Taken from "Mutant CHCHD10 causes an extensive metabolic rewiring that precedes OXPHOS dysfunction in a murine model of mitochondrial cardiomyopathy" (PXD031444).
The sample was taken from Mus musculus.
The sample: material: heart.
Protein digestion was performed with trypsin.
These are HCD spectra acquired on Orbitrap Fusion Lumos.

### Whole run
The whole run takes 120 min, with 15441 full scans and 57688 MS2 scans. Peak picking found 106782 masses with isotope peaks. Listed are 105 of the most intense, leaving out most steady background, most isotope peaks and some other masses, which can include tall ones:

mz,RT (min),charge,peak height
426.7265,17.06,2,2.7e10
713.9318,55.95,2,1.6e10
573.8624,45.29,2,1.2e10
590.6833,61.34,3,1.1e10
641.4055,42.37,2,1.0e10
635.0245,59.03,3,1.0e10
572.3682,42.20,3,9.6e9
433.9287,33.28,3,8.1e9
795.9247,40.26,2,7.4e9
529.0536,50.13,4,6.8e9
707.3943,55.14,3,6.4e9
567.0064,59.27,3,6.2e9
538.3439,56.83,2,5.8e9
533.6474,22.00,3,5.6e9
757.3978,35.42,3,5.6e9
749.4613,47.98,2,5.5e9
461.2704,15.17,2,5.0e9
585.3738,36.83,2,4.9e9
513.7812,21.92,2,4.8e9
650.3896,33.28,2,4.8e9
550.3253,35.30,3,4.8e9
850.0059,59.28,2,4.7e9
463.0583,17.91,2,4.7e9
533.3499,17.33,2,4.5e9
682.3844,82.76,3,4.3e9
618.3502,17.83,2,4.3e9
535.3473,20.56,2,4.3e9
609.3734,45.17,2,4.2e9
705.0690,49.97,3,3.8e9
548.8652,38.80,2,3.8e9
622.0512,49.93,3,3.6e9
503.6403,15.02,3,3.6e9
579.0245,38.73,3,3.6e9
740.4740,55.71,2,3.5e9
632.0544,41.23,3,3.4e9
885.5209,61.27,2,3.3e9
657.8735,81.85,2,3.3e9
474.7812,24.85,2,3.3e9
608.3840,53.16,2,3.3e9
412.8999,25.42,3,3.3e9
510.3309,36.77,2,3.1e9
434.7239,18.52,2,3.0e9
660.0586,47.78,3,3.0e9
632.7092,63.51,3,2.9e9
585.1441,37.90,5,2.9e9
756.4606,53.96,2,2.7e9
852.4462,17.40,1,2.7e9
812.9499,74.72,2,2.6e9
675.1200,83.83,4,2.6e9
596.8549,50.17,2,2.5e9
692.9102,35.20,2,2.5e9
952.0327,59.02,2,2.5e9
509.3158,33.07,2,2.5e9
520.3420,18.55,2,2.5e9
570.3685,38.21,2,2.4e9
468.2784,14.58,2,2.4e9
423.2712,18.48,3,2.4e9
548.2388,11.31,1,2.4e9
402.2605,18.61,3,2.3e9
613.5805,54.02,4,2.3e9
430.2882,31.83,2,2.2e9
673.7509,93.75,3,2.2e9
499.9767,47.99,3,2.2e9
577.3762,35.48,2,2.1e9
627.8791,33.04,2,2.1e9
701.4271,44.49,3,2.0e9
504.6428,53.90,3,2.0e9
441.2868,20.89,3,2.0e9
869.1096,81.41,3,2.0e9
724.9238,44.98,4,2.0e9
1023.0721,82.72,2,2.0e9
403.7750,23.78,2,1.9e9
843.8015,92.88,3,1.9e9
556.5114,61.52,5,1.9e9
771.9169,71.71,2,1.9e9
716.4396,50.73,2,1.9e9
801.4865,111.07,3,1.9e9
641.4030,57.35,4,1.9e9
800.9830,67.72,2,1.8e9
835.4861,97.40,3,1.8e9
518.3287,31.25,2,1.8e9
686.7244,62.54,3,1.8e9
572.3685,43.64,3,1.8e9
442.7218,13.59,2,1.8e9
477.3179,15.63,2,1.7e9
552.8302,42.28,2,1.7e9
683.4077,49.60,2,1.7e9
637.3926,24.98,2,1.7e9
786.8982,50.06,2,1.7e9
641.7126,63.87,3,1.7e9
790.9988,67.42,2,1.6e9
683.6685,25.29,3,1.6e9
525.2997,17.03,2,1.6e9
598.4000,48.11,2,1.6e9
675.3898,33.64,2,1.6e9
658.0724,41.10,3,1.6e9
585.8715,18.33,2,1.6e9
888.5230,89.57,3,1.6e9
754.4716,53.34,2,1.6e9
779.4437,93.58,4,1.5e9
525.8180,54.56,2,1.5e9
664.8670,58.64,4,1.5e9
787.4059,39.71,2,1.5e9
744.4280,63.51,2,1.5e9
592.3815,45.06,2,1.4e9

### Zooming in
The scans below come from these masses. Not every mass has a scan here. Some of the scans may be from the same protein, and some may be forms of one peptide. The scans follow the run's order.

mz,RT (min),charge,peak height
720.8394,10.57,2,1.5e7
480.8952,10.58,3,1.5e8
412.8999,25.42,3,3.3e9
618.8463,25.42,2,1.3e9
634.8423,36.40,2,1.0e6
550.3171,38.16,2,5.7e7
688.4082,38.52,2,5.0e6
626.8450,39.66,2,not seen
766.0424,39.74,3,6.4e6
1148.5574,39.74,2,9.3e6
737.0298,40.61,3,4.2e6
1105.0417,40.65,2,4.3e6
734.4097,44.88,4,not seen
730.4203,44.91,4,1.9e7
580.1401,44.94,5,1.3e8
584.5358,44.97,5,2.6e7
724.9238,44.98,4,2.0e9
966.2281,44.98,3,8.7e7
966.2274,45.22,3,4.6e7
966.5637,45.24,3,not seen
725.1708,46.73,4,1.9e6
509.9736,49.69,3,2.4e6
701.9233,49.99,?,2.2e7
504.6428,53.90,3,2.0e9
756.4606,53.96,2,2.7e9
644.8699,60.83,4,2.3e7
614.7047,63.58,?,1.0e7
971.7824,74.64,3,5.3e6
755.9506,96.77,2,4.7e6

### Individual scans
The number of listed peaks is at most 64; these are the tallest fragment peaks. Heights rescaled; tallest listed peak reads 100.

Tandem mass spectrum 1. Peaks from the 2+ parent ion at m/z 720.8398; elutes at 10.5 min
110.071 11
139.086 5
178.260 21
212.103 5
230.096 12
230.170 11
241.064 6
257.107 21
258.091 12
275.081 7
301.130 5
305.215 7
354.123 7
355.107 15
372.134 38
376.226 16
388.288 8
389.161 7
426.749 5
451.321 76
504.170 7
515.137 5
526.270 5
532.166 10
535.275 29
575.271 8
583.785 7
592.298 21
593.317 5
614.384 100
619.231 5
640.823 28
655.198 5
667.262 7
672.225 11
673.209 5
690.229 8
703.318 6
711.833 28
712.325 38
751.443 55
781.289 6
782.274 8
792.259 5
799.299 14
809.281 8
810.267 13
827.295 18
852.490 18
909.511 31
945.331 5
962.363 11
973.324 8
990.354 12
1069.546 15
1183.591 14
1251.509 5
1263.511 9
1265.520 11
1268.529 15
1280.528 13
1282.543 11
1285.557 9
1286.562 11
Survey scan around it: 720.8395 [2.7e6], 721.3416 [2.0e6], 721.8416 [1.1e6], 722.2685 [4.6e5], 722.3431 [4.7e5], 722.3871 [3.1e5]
Hits:
#1 C[Carbamidomethyl]PNC[Carbamidomethyl]GTHYK[TMTpro] - 0.99
Protein: Cytochrome c oxidase subunit 5B, mitochondrial (Cox5b, P19536)
Fragment annotation:
immonium H 110.07
internal PN 212.10
a2 230.10
b2 258.09
internal NC[Carbamidomethyl] 275.08
internal HY 301.13
whole tag 305.22
b3-H2O 354.12
b3-NH3 355.11
b3 372.13
y4 2+ 426.75
y1 451.32
a4 504.17
b4-NH3 515.14
y6-H2O 2+ 526.27
b4 532.17
y6 2+ 535.28
y7-NH3 2+ 583.79
y7 2+ 592.30
y2 614.38
y8 2+ 640.82
internal PNC[Carbamidomethyl]GTH 667.26
b6-H2O 672.23
b6-NH3 673.21
b6 690.23
p-H2O 2+ 711.83
p-NH3 2+ 712.33
y3 751.44
a7 799.30
b7-H2O 809.28
b7-NH3 810.27
b7 827.30
y4 852.49
y5 909.51
a8 962.36
b8-NH3 973.32
b8 990.35
y6 1069.55
y7 1183.59

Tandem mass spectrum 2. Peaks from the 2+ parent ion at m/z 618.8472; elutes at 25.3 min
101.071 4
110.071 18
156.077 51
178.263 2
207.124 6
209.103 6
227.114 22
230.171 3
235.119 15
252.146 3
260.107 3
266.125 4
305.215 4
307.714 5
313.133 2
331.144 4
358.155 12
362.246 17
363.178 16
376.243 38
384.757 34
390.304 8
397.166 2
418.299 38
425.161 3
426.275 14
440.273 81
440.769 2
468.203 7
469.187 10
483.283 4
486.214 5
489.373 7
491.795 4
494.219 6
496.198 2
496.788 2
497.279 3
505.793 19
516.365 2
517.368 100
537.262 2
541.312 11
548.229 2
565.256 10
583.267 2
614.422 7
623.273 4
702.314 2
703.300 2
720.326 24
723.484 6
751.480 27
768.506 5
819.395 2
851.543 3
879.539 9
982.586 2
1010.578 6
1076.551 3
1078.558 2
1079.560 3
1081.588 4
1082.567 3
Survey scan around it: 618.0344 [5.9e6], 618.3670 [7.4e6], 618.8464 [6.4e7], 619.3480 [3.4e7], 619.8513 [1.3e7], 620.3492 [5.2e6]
Hits:
#1 [TMTpro]-LVPHQMAH - 0.99
Protein: Cytochrome c oxidase subunit 5B, mitochondrial (Cox5b, P19536)
Fragment annotation:
immonium Q 101.07
immonium H 110.07
y1 156.08
internal PH-CO 207.12
y2-H2O 209.10
y2 227.11
internal PH 235.12
internal QM 260.11
internal HQ 266.13
whole tag 305.22
internal QMA 331.14
y3 358.16
internal PHQ 363.18
b4 2+ 376.24
a1 390.30
internal HQM 397.17
b1 418.30
b5 2+ 440.27
y4-H2O 468.20
y4-NH3 469.19
y4 486.21
a2 489.37
internal PHQM 494.22
b6-H2O 2+ 496.79
b6-NH3 2+ 497.28
b6 2+ 505.79
b2 517.37
b7 2+ 541.31
internal PHQMA 565.26
b3 614.42
y5 623.27
y6-NH3 703.30
y6 720.33
a4 723.48
b4 751.48
y7 819.40
a5 851.54
b5 879.54
a6 982.59
b6 1010.58

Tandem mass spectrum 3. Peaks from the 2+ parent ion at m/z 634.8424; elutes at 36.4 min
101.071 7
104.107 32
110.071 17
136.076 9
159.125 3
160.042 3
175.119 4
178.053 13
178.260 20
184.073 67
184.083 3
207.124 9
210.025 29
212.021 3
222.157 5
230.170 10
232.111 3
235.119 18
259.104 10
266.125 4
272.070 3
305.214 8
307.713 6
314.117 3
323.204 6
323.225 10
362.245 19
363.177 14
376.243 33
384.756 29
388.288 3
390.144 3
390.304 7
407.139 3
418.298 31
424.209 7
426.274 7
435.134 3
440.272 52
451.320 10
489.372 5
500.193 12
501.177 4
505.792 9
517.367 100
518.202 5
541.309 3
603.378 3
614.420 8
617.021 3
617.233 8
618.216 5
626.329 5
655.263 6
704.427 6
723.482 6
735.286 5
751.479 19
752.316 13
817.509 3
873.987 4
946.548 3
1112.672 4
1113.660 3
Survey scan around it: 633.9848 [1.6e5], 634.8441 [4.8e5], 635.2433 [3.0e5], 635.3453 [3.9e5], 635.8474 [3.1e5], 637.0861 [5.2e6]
Relative to scan 2, the neutral mass is about 31.99 Da heavier. The peaks in common include that scan's b1, b2, b3, b4, b4 2+ and b5 2+. Moved by the same mass: that scan's y3 to 390.14, y4 to 518.20, y5 to 655.26, y6 to 752.32.
Hits:
#1 [TMTpro]-LVPHQM[Oxidation]AH[Oxidation] - 0.50
Protein: Cytochrome c oxidase subunit 5B, mitochondrial (Cox5b, P19536), if the peptide is right
Fragment annotation:
immonium Q 101.07
immonium H 110.07
internal PH-CO 207.12
internal PH 235.12
internal HQ 266.13
whole tag 305.21
internal PHQ 363.18
b4 2+ 376.24
y3 390.14
a1 390.30
b1 418.30
b5 2+ 440.27
a2 489.37
y4-H2O 500.19
y4-NH3 501.18
b2 517.37
y4 518.20
b3 614.42
p-NH3 2+ 626.33
y5 655.26
a4 723.48
y6-NH3 735.29
b4 751.48
y6 752.32

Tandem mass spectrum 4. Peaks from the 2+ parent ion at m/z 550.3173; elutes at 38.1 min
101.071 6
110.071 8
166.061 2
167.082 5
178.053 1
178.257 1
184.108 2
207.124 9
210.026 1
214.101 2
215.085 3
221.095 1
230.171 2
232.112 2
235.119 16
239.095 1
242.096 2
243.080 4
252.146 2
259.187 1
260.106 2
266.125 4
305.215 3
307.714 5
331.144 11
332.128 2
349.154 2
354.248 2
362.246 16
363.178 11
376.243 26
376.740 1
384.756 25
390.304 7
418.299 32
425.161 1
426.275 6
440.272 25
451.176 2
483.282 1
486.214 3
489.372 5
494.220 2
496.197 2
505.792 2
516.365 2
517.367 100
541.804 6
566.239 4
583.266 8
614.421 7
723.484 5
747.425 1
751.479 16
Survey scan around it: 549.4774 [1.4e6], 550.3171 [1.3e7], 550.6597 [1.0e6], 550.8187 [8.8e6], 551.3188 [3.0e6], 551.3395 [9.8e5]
Against scan 2, this peptide measures about 137.06 Da lighter. Shared peaks include that scan's b1, b2, b3, b4, b4 2+, b5 2+ and b6 2+. Shifted by that mass: that scan's y3 to 221.10 (y2 here), y4 to 349.15 (y3 here), y5 to 486.21 (y4 here), y6 to 583.27 (y5 here).
Hits:
#1 [TMTpro]-LVPHQMA - 0.99
Protein: Cytochrome c oxidase subunit 5B, mitochondrial (Cox5b, P19536)
Fragment annotation:
immonium Q 101.07
immonium H 110.07
internal PH-CO 207.12
y2 221.10
internal QM-CO 232.11
internal PH 235.12
internal QM 260.11
internal HQ 266.13
whole tag 305.22
y3-H2O 331.14
y3-NH3 332.13
y3 349.15
internal PHQ 363.18
b4 2+ 376.24
a1 390.30
b1 418.30
b5 2+ 440.27
y4 486.21
a2 489.37
internal PHQM 494.22
b6 2+ 505.79
b2 517.37
p-NH3 2+ 541.80
y5-NH3 566.24
y5 583.27
b3 614.42
a4 723.48
b4 751.48

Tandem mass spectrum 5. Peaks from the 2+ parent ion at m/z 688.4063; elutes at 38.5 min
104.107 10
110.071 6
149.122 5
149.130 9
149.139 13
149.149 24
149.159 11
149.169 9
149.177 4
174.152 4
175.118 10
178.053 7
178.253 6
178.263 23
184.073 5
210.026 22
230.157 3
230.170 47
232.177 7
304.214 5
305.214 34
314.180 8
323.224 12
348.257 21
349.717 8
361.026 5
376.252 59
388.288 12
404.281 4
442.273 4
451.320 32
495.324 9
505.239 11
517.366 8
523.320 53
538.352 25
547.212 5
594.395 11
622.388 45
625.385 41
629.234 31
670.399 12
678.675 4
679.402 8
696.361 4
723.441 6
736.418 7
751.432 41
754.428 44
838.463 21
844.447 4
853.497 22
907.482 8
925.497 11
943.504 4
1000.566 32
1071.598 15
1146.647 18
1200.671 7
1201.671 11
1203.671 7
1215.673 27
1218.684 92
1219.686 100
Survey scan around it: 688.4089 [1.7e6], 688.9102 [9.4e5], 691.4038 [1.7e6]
Hits:
#1 [TMTpro]-AFVESSK[TMTpro] - 0.99
Protein: Transcriptional repressor protein YY1 (Yy1, Q00899) (or a close relative)
Fragment annotation:
whole tag 305.21
a1 348.26
b1 376.25
y1 451.32
a2 495.32
b2 523.32
y2 538.35
a3 594.40
b3 622.39
y3 625.39
p-H2O 2+ 679.40
a4 723.44
y4-H2O 736.42
b4 751.43
y4 754.43
b5 838.46
y5 853.50
b6-H2O 907.48
b6 925.50
y6 1000.57

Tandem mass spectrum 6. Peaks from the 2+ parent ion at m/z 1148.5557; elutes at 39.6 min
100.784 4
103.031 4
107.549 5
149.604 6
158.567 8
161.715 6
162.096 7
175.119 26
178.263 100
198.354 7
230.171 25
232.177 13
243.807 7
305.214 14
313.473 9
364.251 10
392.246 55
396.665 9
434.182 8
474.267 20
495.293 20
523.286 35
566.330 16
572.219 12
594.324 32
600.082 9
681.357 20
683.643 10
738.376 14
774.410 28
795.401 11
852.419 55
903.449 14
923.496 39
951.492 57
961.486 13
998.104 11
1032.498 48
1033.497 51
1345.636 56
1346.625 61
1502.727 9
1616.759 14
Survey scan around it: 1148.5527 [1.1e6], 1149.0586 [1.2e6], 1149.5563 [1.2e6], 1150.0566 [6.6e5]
Hits:
#1 [TMTpro]-SMASGGGVPTDEEQATGLER - 0.99
Protein: Cytochrome c oxidase subunit 5B, mitochondrial (Cox5b, P19536)
Fragment annotation:
y1 175.12
whole tag 305.21
a1 364.25
b1 392.25
y4 474.27
a2 495.29
b2 523.29
a3 566.33
internal PTDEE 572.22
b3 594.32
b4 681.36
b5 738.38
y7 774.41
b6 795.40
b7 852.42
y8 903.45
a8 923.50
b8 951.49
y9 1032.50
y9 isotope 1033.50
y12 1345.64

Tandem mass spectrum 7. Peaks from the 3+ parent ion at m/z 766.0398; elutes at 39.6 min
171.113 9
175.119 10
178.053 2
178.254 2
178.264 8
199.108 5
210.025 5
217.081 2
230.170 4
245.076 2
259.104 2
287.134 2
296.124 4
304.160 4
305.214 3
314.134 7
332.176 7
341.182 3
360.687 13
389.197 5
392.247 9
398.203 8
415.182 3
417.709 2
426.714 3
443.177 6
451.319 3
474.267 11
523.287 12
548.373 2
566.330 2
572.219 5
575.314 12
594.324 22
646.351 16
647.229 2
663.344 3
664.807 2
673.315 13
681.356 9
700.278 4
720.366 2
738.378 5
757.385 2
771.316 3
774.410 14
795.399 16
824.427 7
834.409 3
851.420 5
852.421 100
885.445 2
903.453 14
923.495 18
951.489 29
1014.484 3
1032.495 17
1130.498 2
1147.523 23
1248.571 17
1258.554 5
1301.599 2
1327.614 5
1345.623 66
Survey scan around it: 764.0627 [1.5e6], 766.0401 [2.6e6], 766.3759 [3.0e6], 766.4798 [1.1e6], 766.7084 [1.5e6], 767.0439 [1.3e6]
The same neutral mass as scan 6, at another charge and at about the same time. Recurring here: scan 6's b7, b8, y1, y4, y7, y8, y9 and y12.
Hits:
#1 [TMTpro]-SMASGGGVPTDEEQATGLER - 0.99
Protein: Cytochrome c oxidase subunit 5B, mitochondrial (Cox5b, P19536)
Fragment annotation:
internal GL 171.11
y1 175.12
internal PT 199.11
internal TD 217.08
internal DE 245.08
internal SGGG 259.10
y2-NH3 287.13
internal PTD-H2O 296.12
y2 304.16
whole tag 305.21
internal PTD 314.13
b1 392.25
internal PTDE 443.18
y4 474.27
b2 523.29
a3 566.33
internal PTDEE 572.22
y5 575.31
b3 594.32
y6 646.35
b4-H2O 663.34
y12-NH3 2+ 664.81
y12 2+ 673.32
b4 681.36
internal PTDEEQ 700.28
b5-H2O 720.37
b5 738.38
y7-NH3 757.39
y7 774.41
b6 795.40
a7 824.43
b7-H2O 834.41
b7 852.42
y8-H2O 885.45
y8 903.45
a8 923.50
b8 951.49
y9-H2O 1014.48
y9 1032.50
y10-NH3 1130.50
y10 1147.52
y11 1248.57
y12-H2O 1327.61
y12 1345.62

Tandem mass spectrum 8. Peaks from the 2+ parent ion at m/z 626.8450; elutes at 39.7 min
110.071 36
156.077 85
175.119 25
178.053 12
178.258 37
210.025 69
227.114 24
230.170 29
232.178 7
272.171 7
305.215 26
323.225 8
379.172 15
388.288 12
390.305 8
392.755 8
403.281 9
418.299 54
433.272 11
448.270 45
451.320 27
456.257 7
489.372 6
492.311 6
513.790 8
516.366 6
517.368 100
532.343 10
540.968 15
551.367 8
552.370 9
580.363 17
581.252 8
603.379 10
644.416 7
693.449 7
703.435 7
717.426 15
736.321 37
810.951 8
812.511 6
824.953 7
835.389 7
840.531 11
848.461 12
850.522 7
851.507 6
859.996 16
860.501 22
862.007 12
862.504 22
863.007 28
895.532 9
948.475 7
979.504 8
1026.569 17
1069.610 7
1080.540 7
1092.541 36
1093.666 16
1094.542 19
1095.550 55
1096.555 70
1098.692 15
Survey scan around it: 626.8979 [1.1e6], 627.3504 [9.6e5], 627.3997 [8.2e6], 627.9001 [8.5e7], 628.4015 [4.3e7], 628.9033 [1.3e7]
Hits:
#1 [TMTpro]-LVPH[Oxidation]QMAH - 0.35
#2 [TMTpro]-LVP[Oxidation]HQMAH - 0.15
Localization is not certain.
Protein: Cytochrome c oxidase subunit 5B, mitochondrial (Cox5b, P19536), if the peptide is right
Fragment annotation (top candidate):
immonium H 110.07
y1 156.08
y2 227.11
whole tag 305.22
internal PH[Oxidation]Q 379.17
a1 390.31
b1 418.30
b5 2+ 448.27
a2 489.37
b6 2+ 513.79
b2 517.37
internal PH[Oxidation]QMA 581.25
y6 736.32
y7 835.39
b5 895.53
b6 1026.57

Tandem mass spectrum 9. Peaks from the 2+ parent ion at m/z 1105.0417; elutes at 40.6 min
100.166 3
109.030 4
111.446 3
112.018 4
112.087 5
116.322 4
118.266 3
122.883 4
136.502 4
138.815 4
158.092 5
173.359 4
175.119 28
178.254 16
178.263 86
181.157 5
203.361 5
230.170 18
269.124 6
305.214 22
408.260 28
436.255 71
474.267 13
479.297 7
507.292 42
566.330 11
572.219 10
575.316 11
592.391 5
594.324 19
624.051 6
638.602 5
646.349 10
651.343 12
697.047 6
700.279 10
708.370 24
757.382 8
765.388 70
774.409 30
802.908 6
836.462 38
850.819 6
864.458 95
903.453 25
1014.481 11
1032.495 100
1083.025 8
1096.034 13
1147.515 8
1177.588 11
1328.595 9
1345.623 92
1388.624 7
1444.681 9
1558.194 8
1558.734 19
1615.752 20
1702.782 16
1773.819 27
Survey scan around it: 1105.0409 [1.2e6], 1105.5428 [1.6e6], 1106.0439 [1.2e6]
Compared with scan 6, this peptide measures about 87.03 Da lighter. The peaks in common include that scan's y1, y4, y7, y8, y9 and y12. Shifted by that mass: that scan's b2 to 436.26 (b1 here), b3 to 507.29 (b2 here), b4 to 594.32 (b3 here), b5 to 651.34 (b4 here), b6 to 708.37 (b5 here).
Hits:
#1 [TMTpro]-MASGGGVPTDEEQATGLER - 0.99
Protein: Cytochrome c oxidase subunit 5B, mitochondrial (Cox5b, P19536)
Fragment annotation:
immonium R-NH3 112.09
y1-NH3 158.09
y1 175.12
whole tag 305.21
a1 408.26
b1 436.26
y4 474.27
a2 479.30
b2 507.29
a3 566.33
internal PTDEE 572.22
y5 575.32
b3 594.32
y6 646.35
b4 651.34
internal PTDEEQ 700.28
b5 708.37
y7-NH3 757.38
b6 765.39
y7 774.41
a7 836.46
b7 864.46
y8 903.45
y9-H2O 1014.48
y9 1032.50
p-H2O 2+ 1096.03
y10 1147.52
b10 1177.59
y12-NH3 1328.60
y12 1345.62
y13 1444.68
y15 1558.73
y16 1615.75
y17 1702.78
y18 1773.82

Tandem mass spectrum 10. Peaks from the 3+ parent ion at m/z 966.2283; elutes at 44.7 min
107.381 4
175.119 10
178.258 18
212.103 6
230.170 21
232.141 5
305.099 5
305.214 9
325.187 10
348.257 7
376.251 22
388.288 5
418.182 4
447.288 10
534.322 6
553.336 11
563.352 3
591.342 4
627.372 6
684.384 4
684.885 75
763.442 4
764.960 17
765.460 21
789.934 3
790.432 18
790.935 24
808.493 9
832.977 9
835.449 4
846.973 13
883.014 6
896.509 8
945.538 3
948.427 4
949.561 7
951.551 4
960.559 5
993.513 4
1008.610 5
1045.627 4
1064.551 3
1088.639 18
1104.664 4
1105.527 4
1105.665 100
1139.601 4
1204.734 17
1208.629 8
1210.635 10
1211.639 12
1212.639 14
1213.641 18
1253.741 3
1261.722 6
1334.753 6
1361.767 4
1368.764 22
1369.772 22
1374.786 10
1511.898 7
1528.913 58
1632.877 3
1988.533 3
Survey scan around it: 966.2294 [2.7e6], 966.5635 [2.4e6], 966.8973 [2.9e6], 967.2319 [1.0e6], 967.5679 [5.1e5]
Hits:
#1 [TMTpro]-AASGTK[TMTpro]EDPNLVPSISNK[TMTpro]R - 0.99
Protein: Cytochrome c oxidase subunit 5B, mitochondrial (Cox5b, P19536)
Fragment annotation:
y1 175.12
internal PN 212.10
whole tag 305.21
internal PNL 325.19
a1 348.26
b1 376.25
b2 447.29
b3 534.32
y7 2+ 553.34
b4 591.34
b7 2+ 627.37
b8 2+ 684.89
y11 2+ 764.96
y11 2+ isotope 765.46
b10 2+ 790.43
b10 2+ isotope 790.94
y4 808.49
b11 2+ 846.97
b12 2+ 896.51
p-NH3 3+ 960.56
y6 1008.61
y7-NH3 1088.64
y7 1105.67
y8 1204.73
b7 1253.74
b8 1368.76
b8 isotope 1369.77
y11-NH3 1511.90
y11 1528.91

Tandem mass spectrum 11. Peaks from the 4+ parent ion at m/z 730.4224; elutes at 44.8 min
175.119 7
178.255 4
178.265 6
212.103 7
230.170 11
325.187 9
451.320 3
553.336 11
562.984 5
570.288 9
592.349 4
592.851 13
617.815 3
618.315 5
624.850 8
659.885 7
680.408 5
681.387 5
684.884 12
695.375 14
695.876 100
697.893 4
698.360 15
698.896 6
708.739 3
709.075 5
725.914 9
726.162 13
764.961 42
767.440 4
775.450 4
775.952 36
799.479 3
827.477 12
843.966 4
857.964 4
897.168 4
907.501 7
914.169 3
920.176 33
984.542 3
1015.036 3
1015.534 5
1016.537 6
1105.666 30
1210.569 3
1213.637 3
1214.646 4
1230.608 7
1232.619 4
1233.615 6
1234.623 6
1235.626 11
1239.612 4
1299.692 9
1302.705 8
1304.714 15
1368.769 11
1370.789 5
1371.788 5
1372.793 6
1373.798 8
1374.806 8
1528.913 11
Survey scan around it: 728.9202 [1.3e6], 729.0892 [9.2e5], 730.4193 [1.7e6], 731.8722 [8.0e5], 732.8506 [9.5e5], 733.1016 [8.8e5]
Hits:
#1 [TMTpro]-AASGTK[TMTpro]EDPNLVPSISNK[TMTpro]R plus a sodium ion in place of a proton (+21.982 Da), site not determined - 0.40
Protein: Cytochrome c oxidase subunit 5B, mitochondrial (Cox5b, P19536), if the peptide is right
Fragment annotation:
y1 175.12
internal PNL 325.19
y7 2+ 553.34
b8 2+ 695.88
p-H2O 4+ 725.91
p-NH3 4+ 726.16
y11 2+ 764.96
b11 2+ 857.96
b12 2+ 907.50
y7 1105.67
y11 1528.91

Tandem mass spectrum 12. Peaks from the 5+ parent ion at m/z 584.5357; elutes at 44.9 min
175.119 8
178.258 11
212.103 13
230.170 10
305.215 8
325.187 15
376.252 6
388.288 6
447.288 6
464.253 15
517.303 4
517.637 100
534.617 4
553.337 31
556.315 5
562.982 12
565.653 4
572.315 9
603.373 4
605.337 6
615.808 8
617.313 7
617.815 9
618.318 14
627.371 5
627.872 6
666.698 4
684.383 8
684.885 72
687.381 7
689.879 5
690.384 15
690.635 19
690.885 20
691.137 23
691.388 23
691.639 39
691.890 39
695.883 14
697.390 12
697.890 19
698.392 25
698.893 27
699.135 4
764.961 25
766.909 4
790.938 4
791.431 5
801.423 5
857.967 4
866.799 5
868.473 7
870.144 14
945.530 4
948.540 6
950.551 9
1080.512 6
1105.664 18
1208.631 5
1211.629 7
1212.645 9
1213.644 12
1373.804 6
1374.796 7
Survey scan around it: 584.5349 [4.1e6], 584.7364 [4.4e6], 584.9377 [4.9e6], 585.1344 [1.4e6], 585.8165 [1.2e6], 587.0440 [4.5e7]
Hits:
#1 [TMTpro]-AASGTK[TMTpro]EDPNLVPSISNK[TMTpro]R + a sodium ion in place of a proton (+21.982 Da) (site open) - 0.40
Protein: Cytochrome c oxidase subunit 5B, mitochondrial (Cox5b, P19536), if the peptide is right
Fragment annotation:
y1 175.12
whole tag 305.22
b1 376.25
b2 447.29
y7 2+ 553.34
b7 2+ 627.37
b7 2+ isotope 627.87
b8 2+ 695.88
y11 2+ 764.96
b10 2+ 801.42
b11 2+ 857.97
y7 1105.66

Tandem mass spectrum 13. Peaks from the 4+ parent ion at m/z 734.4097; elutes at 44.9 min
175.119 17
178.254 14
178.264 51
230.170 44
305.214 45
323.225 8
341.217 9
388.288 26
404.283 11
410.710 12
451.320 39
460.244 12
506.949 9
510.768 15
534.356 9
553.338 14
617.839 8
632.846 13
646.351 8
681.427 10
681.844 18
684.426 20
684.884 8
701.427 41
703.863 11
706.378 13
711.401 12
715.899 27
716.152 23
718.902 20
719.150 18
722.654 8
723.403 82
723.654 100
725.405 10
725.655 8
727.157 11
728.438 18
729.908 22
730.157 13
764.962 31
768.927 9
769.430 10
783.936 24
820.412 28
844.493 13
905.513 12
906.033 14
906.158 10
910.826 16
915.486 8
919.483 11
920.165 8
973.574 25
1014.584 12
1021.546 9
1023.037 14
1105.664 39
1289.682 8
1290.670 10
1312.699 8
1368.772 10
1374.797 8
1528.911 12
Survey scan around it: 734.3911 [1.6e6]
Hits:
#1 [TMTpro]-AASGTK[TMTpro]EDPNLVPSISNK[TMTpro]R, carrying a calcium ion in place of two protons (+37.947 Da) at an undetermined site - 0.35
Protein: Cytochrome c oxidase subunit 5B, mitochondrial (Cox5b, P19536), if the peptide is right
Fragment annotation:
y1 175.12
whole tag 305.21
y7 2+ 553.34
b7 2+ 646.35
b8 2+ 703.86
p-H2O 4+ 729.91
p-NH3 4+ 730.16
y11 2+ 764.96
b12 2+ 915.49
y7 1105.66
y11 1528.91

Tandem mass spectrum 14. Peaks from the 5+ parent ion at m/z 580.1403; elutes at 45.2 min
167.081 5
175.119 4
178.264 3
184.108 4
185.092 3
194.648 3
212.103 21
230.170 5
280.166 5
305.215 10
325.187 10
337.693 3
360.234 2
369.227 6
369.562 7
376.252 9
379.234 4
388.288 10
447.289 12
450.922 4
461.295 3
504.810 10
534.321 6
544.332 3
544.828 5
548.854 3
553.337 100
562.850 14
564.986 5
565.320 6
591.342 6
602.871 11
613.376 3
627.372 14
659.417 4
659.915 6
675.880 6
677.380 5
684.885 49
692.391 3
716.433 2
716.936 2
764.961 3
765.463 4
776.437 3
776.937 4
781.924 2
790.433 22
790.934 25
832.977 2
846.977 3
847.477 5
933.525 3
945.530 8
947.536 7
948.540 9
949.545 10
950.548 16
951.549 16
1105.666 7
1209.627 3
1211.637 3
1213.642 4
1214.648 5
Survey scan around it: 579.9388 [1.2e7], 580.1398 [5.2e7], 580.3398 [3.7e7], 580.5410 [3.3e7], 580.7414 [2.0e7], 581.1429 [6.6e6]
Same neutral mass as scan 10, at another charge and at about the same time. Recurring here: scan 10's b7 2+, b8 2+, b10 2+, b11 2+, y1, y7, y7 2+ and y11 2+.
Hits:
#1 [TMTpro]-AASGTK[TMTpro]EDPNLVPSISNK[TMTpro]R - 0.99
Protein: Cytochrome c oxidase subunit 5B, mitochondrial (Cox5b, P19536)
Fragment annotation:
internal PS-H2O 167.08
y1 175.12
internal PN-CO 184.11
internal PS 185.09
internal PN 212.10
whole tag 305.22
internal PNL 325.19
y7 3+ 369.23
y7 3+ isotope 369.56
b1 376.25
b2 447.29
y5 2+ 461.30
y6 2+ 504.81
b3 534.32
y7-H2O 2+ 544.33
y7-NH3 2+ 544.83
y7 2+ 553.34
b6 2+ 562.85
b4 591.34
y8 2+ 602.87
b7 2+ 627.37
y9 2+ 659.42
y9 2+ isotope 659.92
b8-H2O 2+ 675.88
internal K[TMTpro]ED 677.38
b8 2+ 684.89
b5 692.39
y10 2+ 716.43
y10 2+ isotope 716.94
y11 2+ 764.96
y11 2+ isotope 765.46
b10-NH3 2+ 781.92
b10 2+ 790.43
b10 2+ isotope 790.93
b11 2+ 846.98
b11 2+ isotope 847.48
y7 1105.67

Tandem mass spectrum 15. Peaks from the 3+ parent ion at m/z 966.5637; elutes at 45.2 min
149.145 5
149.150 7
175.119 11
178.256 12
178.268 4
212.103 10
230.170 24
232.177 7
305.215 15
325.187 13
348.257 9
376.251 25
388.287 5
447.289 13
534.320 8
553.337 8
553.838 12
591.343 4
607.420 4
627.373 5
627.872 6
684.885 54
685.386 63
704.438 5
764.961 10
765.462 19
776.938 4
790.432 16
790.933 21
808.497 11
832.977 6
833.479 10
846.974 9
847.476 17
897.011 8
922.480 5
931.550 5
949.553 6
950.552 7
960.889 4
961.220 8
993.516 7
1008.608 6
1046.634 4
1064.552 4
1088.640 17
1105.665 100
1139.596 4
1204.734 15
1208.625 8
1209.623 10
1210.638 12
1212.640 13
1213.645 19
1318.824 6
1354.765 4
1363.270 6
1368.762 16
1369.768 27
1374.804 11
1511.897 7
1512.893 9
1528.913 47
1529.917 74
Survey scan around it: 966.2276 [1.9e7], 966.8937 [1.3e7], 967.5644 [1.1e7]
Hits:
#1 [TMTpro]-AASGTK[TMTpro]EDPNLVPSISNK[TMTpro]R isolated at M+1 - 0.90
Protein: Cytochrome c oxidase subunit 5B, mitochondrial (Cox5b, P19536)
Fragment annotation:
y1 175.12
internal PN 212.10
whole tag 305.22
internal PNL 325.19
a1 348.26
b1 376.25
b2 447.29
b3 534.32
y7 2+ 553.34
y7 2+ isotope 553.84
b4 591.34
y2 607.42
b7 2+ 627.37
b7 2+ isotope 627.87
b8 2+ 684.89
b8 2+ isotope 685.39
y3-NH3 704.44
y11 2+ 764.96
y11 2+ isotope 765.46
b10 2+ 790.43
b10 2+ isotope 790.93
y4 808.50
b11 2+ 846.97
b11 2+ isotope 847.48
internal PSISNK[TMTpro] 931.55
y6 1008.61
y7-NH3 1088.64
y7 1105.67
y8 1204.73
b8 1368.76
b8 isotope 1369.77
y11-NH3 1511.90
y11-NH3 isotope 1512.89
y11 1528.91
y11 isotope 1529.92

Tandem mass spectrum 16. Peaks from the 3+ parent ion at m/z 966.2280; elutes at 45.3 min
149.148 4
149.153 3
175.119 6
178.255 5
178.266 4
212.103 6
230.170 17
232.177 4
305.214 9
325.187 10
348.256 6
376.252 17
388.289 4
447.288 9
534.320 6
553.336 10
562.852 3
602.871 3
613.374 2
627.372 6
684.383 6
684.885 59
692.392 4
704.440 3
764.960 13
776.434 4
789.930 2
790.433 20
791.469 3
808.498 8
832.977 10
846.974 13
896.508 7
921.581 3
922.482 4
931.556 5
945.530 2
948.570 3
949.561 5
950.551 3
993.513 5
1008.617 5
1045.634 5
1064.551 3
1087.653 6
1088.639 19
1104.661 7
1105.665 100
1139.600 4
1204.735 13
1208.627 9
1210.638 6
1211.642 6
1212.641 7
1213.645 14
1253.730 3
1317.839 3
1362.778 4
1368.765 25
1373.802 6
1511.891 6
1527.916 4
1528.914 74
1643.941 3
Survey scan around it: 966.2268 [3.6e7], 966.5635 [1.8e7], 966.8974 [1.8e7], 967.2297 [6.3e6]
The same precursor as scan 10. Recurring here: scan 10's y1, y4, y6, y7, y7 2+, y8, y11 and y11 2+.
Hits:
#1 [TMTpro]-AASGTK[TMTpro]EDPNLVPSISNK[TMTpro]R - 0.99
Protein: Cytochrome c oxidase subunit 5B, mitochondrial (Cox5b, P19536)
Fragment annotation:
y1 175.12
internal PN 212.10
whole tag 305.21
internal PNL 325.19
a1 348.26
b1 376.25
b2 447.29
b3 534.32
y7 2+ 553.34
b6 2+ 562.85
y8 2+ 602.87
b7 2+ 627.37
b8 2+ 684.89
b5 692.39
y3-NH3 704.44
y11 2+ 764.96
b10 2+ 790.43
y4-NH3 791.47
y4 808.50
b11 2+ 846.97
b12 2+ 896.51
y5 921.58
internal PSISNK[TMTpro] 931.56
y6 1008.62
y7-H2O 1087.65
y7-NH3 1088.64
y7 1105.67
y8 1204.74
b7 1253.73
b8 1368.77
y11-NH3 1511.89
y11 1528.91
y12 1643.94

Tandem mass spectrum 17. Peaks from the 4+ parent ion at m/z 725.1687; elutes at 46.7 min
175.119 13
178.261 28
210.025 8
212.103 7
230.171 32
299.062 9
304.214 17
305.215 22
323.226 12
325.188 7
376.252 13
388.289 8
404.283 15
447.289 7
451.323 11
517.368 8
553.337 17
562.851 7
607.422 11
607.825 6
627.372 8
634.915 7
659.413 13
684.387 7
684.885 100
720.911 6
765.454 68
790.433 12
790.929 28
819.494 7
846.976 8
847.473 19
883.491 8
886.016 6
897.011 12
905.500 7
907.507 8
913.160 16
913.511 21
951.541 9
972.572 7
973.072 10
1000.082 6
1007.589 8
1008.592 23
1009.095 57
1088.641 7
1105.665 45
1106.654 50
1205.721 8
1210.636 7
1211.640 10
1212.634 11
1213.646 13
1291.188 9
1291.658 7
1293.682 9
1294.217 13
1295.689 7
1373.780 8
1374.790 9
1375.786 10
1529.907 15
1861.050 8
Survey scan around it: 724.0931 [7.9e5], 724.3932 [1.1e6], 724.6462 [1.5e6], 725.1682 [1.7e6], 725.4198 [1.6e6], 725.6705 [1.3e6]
Relative to scan 14, the neutral mass is about 0.98 Da heavier. Shared peaks include scan 14's b2, b6 2+, b7 2+, b8 2+, y1, y7, y7 2+ and y9 2+. Shifted by that mass, divided by the ion's charge: that scan's b10 2+ to 790.93, b11 2+ to 847.47, y11 2+ to 765.45.
Hits:
#1 [TMTpro]-AASGTK[TMTpro]EDPN[Deamidated]LVPSISNK[TMTpro]R - 0.85
#2 [TMTpro]-AASGTK[TMTpro]EDPNLVPSISN[Deamidated]K[TMTpro]R - 0.05
Localization is not certain.
Protein: Cytochrome c oxidase subunit 5B, mitochondrial (Cox5b, P19536)
Fragment annotation (top candidate):
y1 175.12
y2 2+ 304.21
whole tag 305.22
b1 376.25
b2 447.29
y7 2+ 553.34
b6 2+ 562.85
y2 607.42
b7 2+ 627.37
y9 2+ 659.41
b8 2+ 684.89
p-NH3 4+ 720.91
y11 2+ 765.45
b10 2+ 790.93
b11 2+ 847.47
y7-NH3 1088.64
y7 1105.67
y11 1529.91

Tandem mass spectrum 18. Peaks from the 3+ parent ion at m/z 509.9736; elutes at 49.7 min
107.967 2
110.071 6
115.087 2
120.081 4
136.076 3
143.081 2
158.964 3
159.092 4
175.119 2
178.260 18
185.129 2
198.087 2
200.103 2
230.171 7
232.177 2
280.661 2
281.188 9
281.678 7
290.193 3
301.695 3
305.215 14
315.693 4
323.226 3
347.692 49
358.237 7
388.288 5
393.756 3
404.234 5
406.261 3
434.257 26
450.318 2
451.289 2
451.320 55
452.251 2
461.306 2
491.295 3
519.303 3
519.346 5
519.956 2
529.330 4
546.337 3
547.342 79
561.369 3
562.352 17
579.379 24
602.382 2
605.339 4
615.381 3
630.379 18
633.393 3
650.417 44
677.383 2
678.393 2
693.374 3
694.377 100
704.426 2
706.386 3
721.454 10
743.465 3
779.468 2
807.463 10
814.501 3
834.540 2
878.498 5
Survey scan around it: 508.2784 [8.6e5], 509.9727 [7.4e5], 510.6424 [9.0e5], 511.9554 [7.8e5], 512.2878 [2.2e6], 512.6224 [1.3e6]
Hits:
#1 [TMTpro]-EIM[Oxidation]IAAQK[TMTpro] - 0.99
Protein: Cytochrome c oxidase subunit 5B, mitochondrial (Cox5b, P19536)
Fragment annotation:
internal AA-CO 115.09
internal AA 143.08
internal IA 185.13
internal AQ 200.10
y2-NH3 2+ 281.68
y2 2+ 290.19
whole tag 305.22
a1 406.26
b1 434.26
y1 451.32
y6 2+ 491.30
a2 519.35
b2-H2O 529.33
b2 547.34
y2-H2O 561.37
y2-NH3 562.35
y2 579.38
b3-CH4SO 630.38
y3-NH3 633.39
y3 650.42
b3 694.38
y4-NH3 704.43
y4 721.45
b4-CH4SO 743.47
a4 779.47
b4 807.46
b5-CH4SO 814.50
y5 834.54
b5 878.50

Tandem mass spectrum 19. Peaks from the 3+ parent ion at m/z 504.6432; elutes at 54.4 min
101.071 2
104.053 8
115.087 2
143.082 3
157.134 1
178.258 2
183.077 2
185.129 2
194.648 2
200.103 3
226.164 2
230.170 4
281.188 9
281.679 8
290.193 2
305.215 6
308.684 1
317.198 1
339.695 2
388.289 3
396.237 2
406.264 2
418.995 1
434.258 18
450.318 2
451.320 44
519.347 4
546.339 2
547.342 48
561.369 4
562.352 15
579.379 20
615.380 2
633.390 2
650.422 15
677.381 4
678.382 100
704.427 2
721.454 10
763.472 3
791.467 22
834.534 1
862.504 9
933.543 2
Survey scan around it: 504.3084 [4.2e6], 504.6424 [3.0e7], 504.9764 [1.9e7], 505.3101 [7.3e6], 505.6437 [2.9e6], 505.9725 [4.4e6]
Against scan 18, this peptide measures about 15.99 Da lighter. Recurring here: that scan's b1, b2, y1, y2, y2 2+, y3, y4 and y5. Moved by the same mass: that scan's b3 to 678.38, b4 to 791.47, b5 to 862.50.
Hits:
#1 [TMTpro]-EIMIAAQK[TMTpro] - 0.99
Protein: Cytochrome c oxidase subunit 5B, mitochondrial (Cox5b, P19536)
Fragment annotation:
immonium Q 101.07
immonium M 104.05
internal AA-CO 115.09
internal AA 143.08
internal IA-CO 157.13
internal IA 185.13
internal AQ 200.10
y1 2+ 226.16
y2-NH3 2+ 281.68
y2 2+ 290.19
whole tag 305.22
y3-NH3 2+ 317.20
a1 406.26
b1 434.26
y1 451.32
a2 519.35
b2 547.34
y2-H2O 561.37
y2-NH3 562.35
y2 579.38
y3-NH3 633.39
y3 650.42
b3 678.38
y4-NH3 704.43
y4 721.45
a4 763.47
b4 791.47
y5 834.53
b5 862.50
b6 933.54

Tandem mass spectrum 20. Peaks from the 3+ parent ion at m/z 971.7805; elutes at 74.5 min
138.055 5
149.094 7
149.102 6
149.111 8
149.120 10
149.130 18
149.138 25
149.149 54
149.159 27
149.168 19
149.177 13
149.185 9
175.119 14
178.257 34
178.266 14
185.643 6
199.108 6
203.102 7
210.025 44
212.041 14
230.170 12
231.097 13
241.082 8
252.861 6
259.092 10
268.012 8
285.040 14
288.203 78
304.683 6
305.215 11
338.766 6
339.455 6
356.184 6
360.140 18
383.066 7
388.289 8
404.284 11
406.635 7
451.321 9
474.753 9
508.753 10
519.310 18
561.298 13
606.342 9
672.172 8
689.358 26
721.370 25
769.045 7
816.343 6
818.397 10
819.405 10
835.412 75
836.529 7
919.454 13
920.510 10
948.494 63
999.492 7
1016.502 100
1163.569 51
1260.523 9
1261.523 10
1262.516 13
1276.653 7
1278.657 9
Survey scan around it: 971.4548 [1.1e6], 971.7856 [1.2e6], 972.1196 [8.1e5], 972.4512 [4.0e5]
Hits: not identified

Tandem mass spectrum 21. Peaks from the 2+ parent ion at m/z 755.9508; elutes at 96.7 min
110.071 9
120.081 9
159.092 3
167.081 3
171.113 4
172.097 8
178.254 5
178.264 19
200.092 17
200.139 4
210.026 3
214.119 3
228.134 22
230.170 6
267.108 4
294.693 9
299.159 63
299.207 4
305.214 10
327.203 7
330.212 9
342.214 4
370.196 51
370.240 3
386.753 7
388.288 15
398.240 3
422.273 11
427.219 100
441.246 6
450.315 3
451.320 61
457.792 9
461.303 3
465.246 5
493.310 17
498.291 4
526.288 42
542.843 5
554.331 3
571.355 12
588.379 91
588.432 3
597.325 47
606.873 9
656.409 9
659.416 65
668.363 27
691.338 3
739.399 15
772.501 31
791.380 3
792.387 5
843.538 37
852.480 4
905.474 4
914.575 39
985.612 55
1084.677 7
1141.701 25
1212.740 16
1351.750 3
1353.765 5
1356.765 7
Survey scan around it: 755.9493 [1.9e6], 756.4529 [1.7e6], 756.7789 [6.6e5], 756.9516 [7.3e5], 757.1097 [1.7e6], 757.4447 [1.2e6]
Hits: unknown

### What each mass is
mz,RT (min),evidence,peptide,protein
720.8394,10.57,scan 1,C[Carbamidomethyl]PNC[Carbamidomethyl]GTHYK[TMTpro],Cox5b
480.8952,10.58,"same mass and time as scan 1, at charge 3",C[Carbamidomethyl]PNC[Carbamidomethyl]GTHYK[TMTpro],Cox5b
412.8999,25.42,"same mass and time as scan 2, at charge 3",[TMTpro]-LVPHQMAH,Cox5b
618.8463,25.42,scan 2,[TMTpro]-LVPHQMAH,Cox5b
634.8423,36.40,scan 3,[TMTpro]-LVPHQM[Oxidation]AH[Oxidation] (uncertain),"Cox5b, if the peptide is right"
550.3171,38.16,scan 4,[TMTpro]-LVPHQMA,Cox5b
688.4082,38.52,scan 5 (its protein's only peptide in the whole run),[TMTpro]-AFVESSK[TMTpro],Yy1 (or a close relative) (rests on one peptide)
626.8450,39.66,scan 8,[TMTpro]-LVPH[Oxidation]QMAH (only a guess),"Cox5b, if the peptide is right"
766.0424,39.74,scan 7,[TMTpro]-SMASGGGVPTDEEQATGLER,Cox5b
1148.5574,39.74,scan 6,[TMTpro]-SMASGGGVPTDEEQATGLER,Cox5b
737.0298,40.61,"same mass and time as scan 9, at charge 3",[TMTpro]-MASGGGVPTDEEQATGLER,Cox5b
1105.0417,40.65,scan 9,[TMTpro]-MASGGGVPTDEEQATGLER,Cox5b
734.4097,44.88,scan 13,[TMTpro]-AASGTK[TMTpro]EDPNLVPSISNK[TMTpro]R with a calcium ion in place of two protons (+37.947 Da) (unlocalised) (only a guess),"Cox5b, if the peptide is right"
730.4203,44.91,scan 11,"[TMTpro]-AASGTK[TMTpro]EDPNLVPSISNK[TMTpro]R, carrying a sodium ion in place of a proton (+21.982 Da) at an undetermined site (only a guess)","Cox5b, if the peptide is right"
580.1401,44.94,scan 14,[TMTpro]-AASGTK[TMTpro]EDPNLVPSISNK[TMTpro]R,Cox5b
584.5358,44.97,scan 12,"[TMTpro]-AASGTK[TMTpro]EDPNLVPSISNK[TMTpro]R and a sodium ion in place of a proton (+21.982 Da), position not fixed by the fragments (only a guess)","Cox5b, if the peptide is right"
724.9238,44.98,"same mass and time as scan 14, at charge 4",[TMTpro]-AASGTK[TMTpro]EDPNLVPSISNK[TMTpro]R,Cox5b
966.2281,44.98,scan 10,[TMTpro]-AASGTK[TMTpro]EDPNLVPSISNK[TMTpro]R,Cox5b
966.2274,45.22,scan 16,[TMTpro]-AASGTK[TMTpro]EDPNLVPSISNK[TMTpro]R,Cox5b
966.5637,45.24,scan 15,[TMTpro]-AASGTK[TMTpro]EDPNLVPSISNK[TMTpro]R isolated at M+1,Cox5b
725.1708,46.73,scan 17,[TMTpro]-AASGTK[TMTpro]EDPN[Deamidated]LVPSISNK[TMTpro]R (site uncertain),Cox5b
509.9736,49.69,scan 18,[TMTpro]-EIM[Oxidation]IAAQK[TMTpro],Cox5b
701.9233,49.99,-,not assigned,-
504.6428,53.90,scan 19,[TMTpro]-EIMIAAQK[TMTpro],Cox5b
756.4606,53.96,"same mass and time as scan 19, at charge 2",[TMTpro]-EIMIAAQK[TMTpro],Cox5b
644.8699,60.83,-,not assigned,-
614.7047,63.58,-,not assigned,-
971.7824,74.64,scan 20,not assigned,-
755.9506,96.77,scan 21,not assigned,-

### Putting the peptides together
- Scans 1, 2, 4, 6, 7, 9, 10, 14, 15, 16, 17, 18 and 19: 7 peptides of Cytochrome c oxidase subunit 5B, mitochondrial (Cox5b, P19536). These scans cover residues 29-56, 68-86 and 112-128 of its 128 residues. Scans 3, 8, 11, 12 and 13 may belong here too.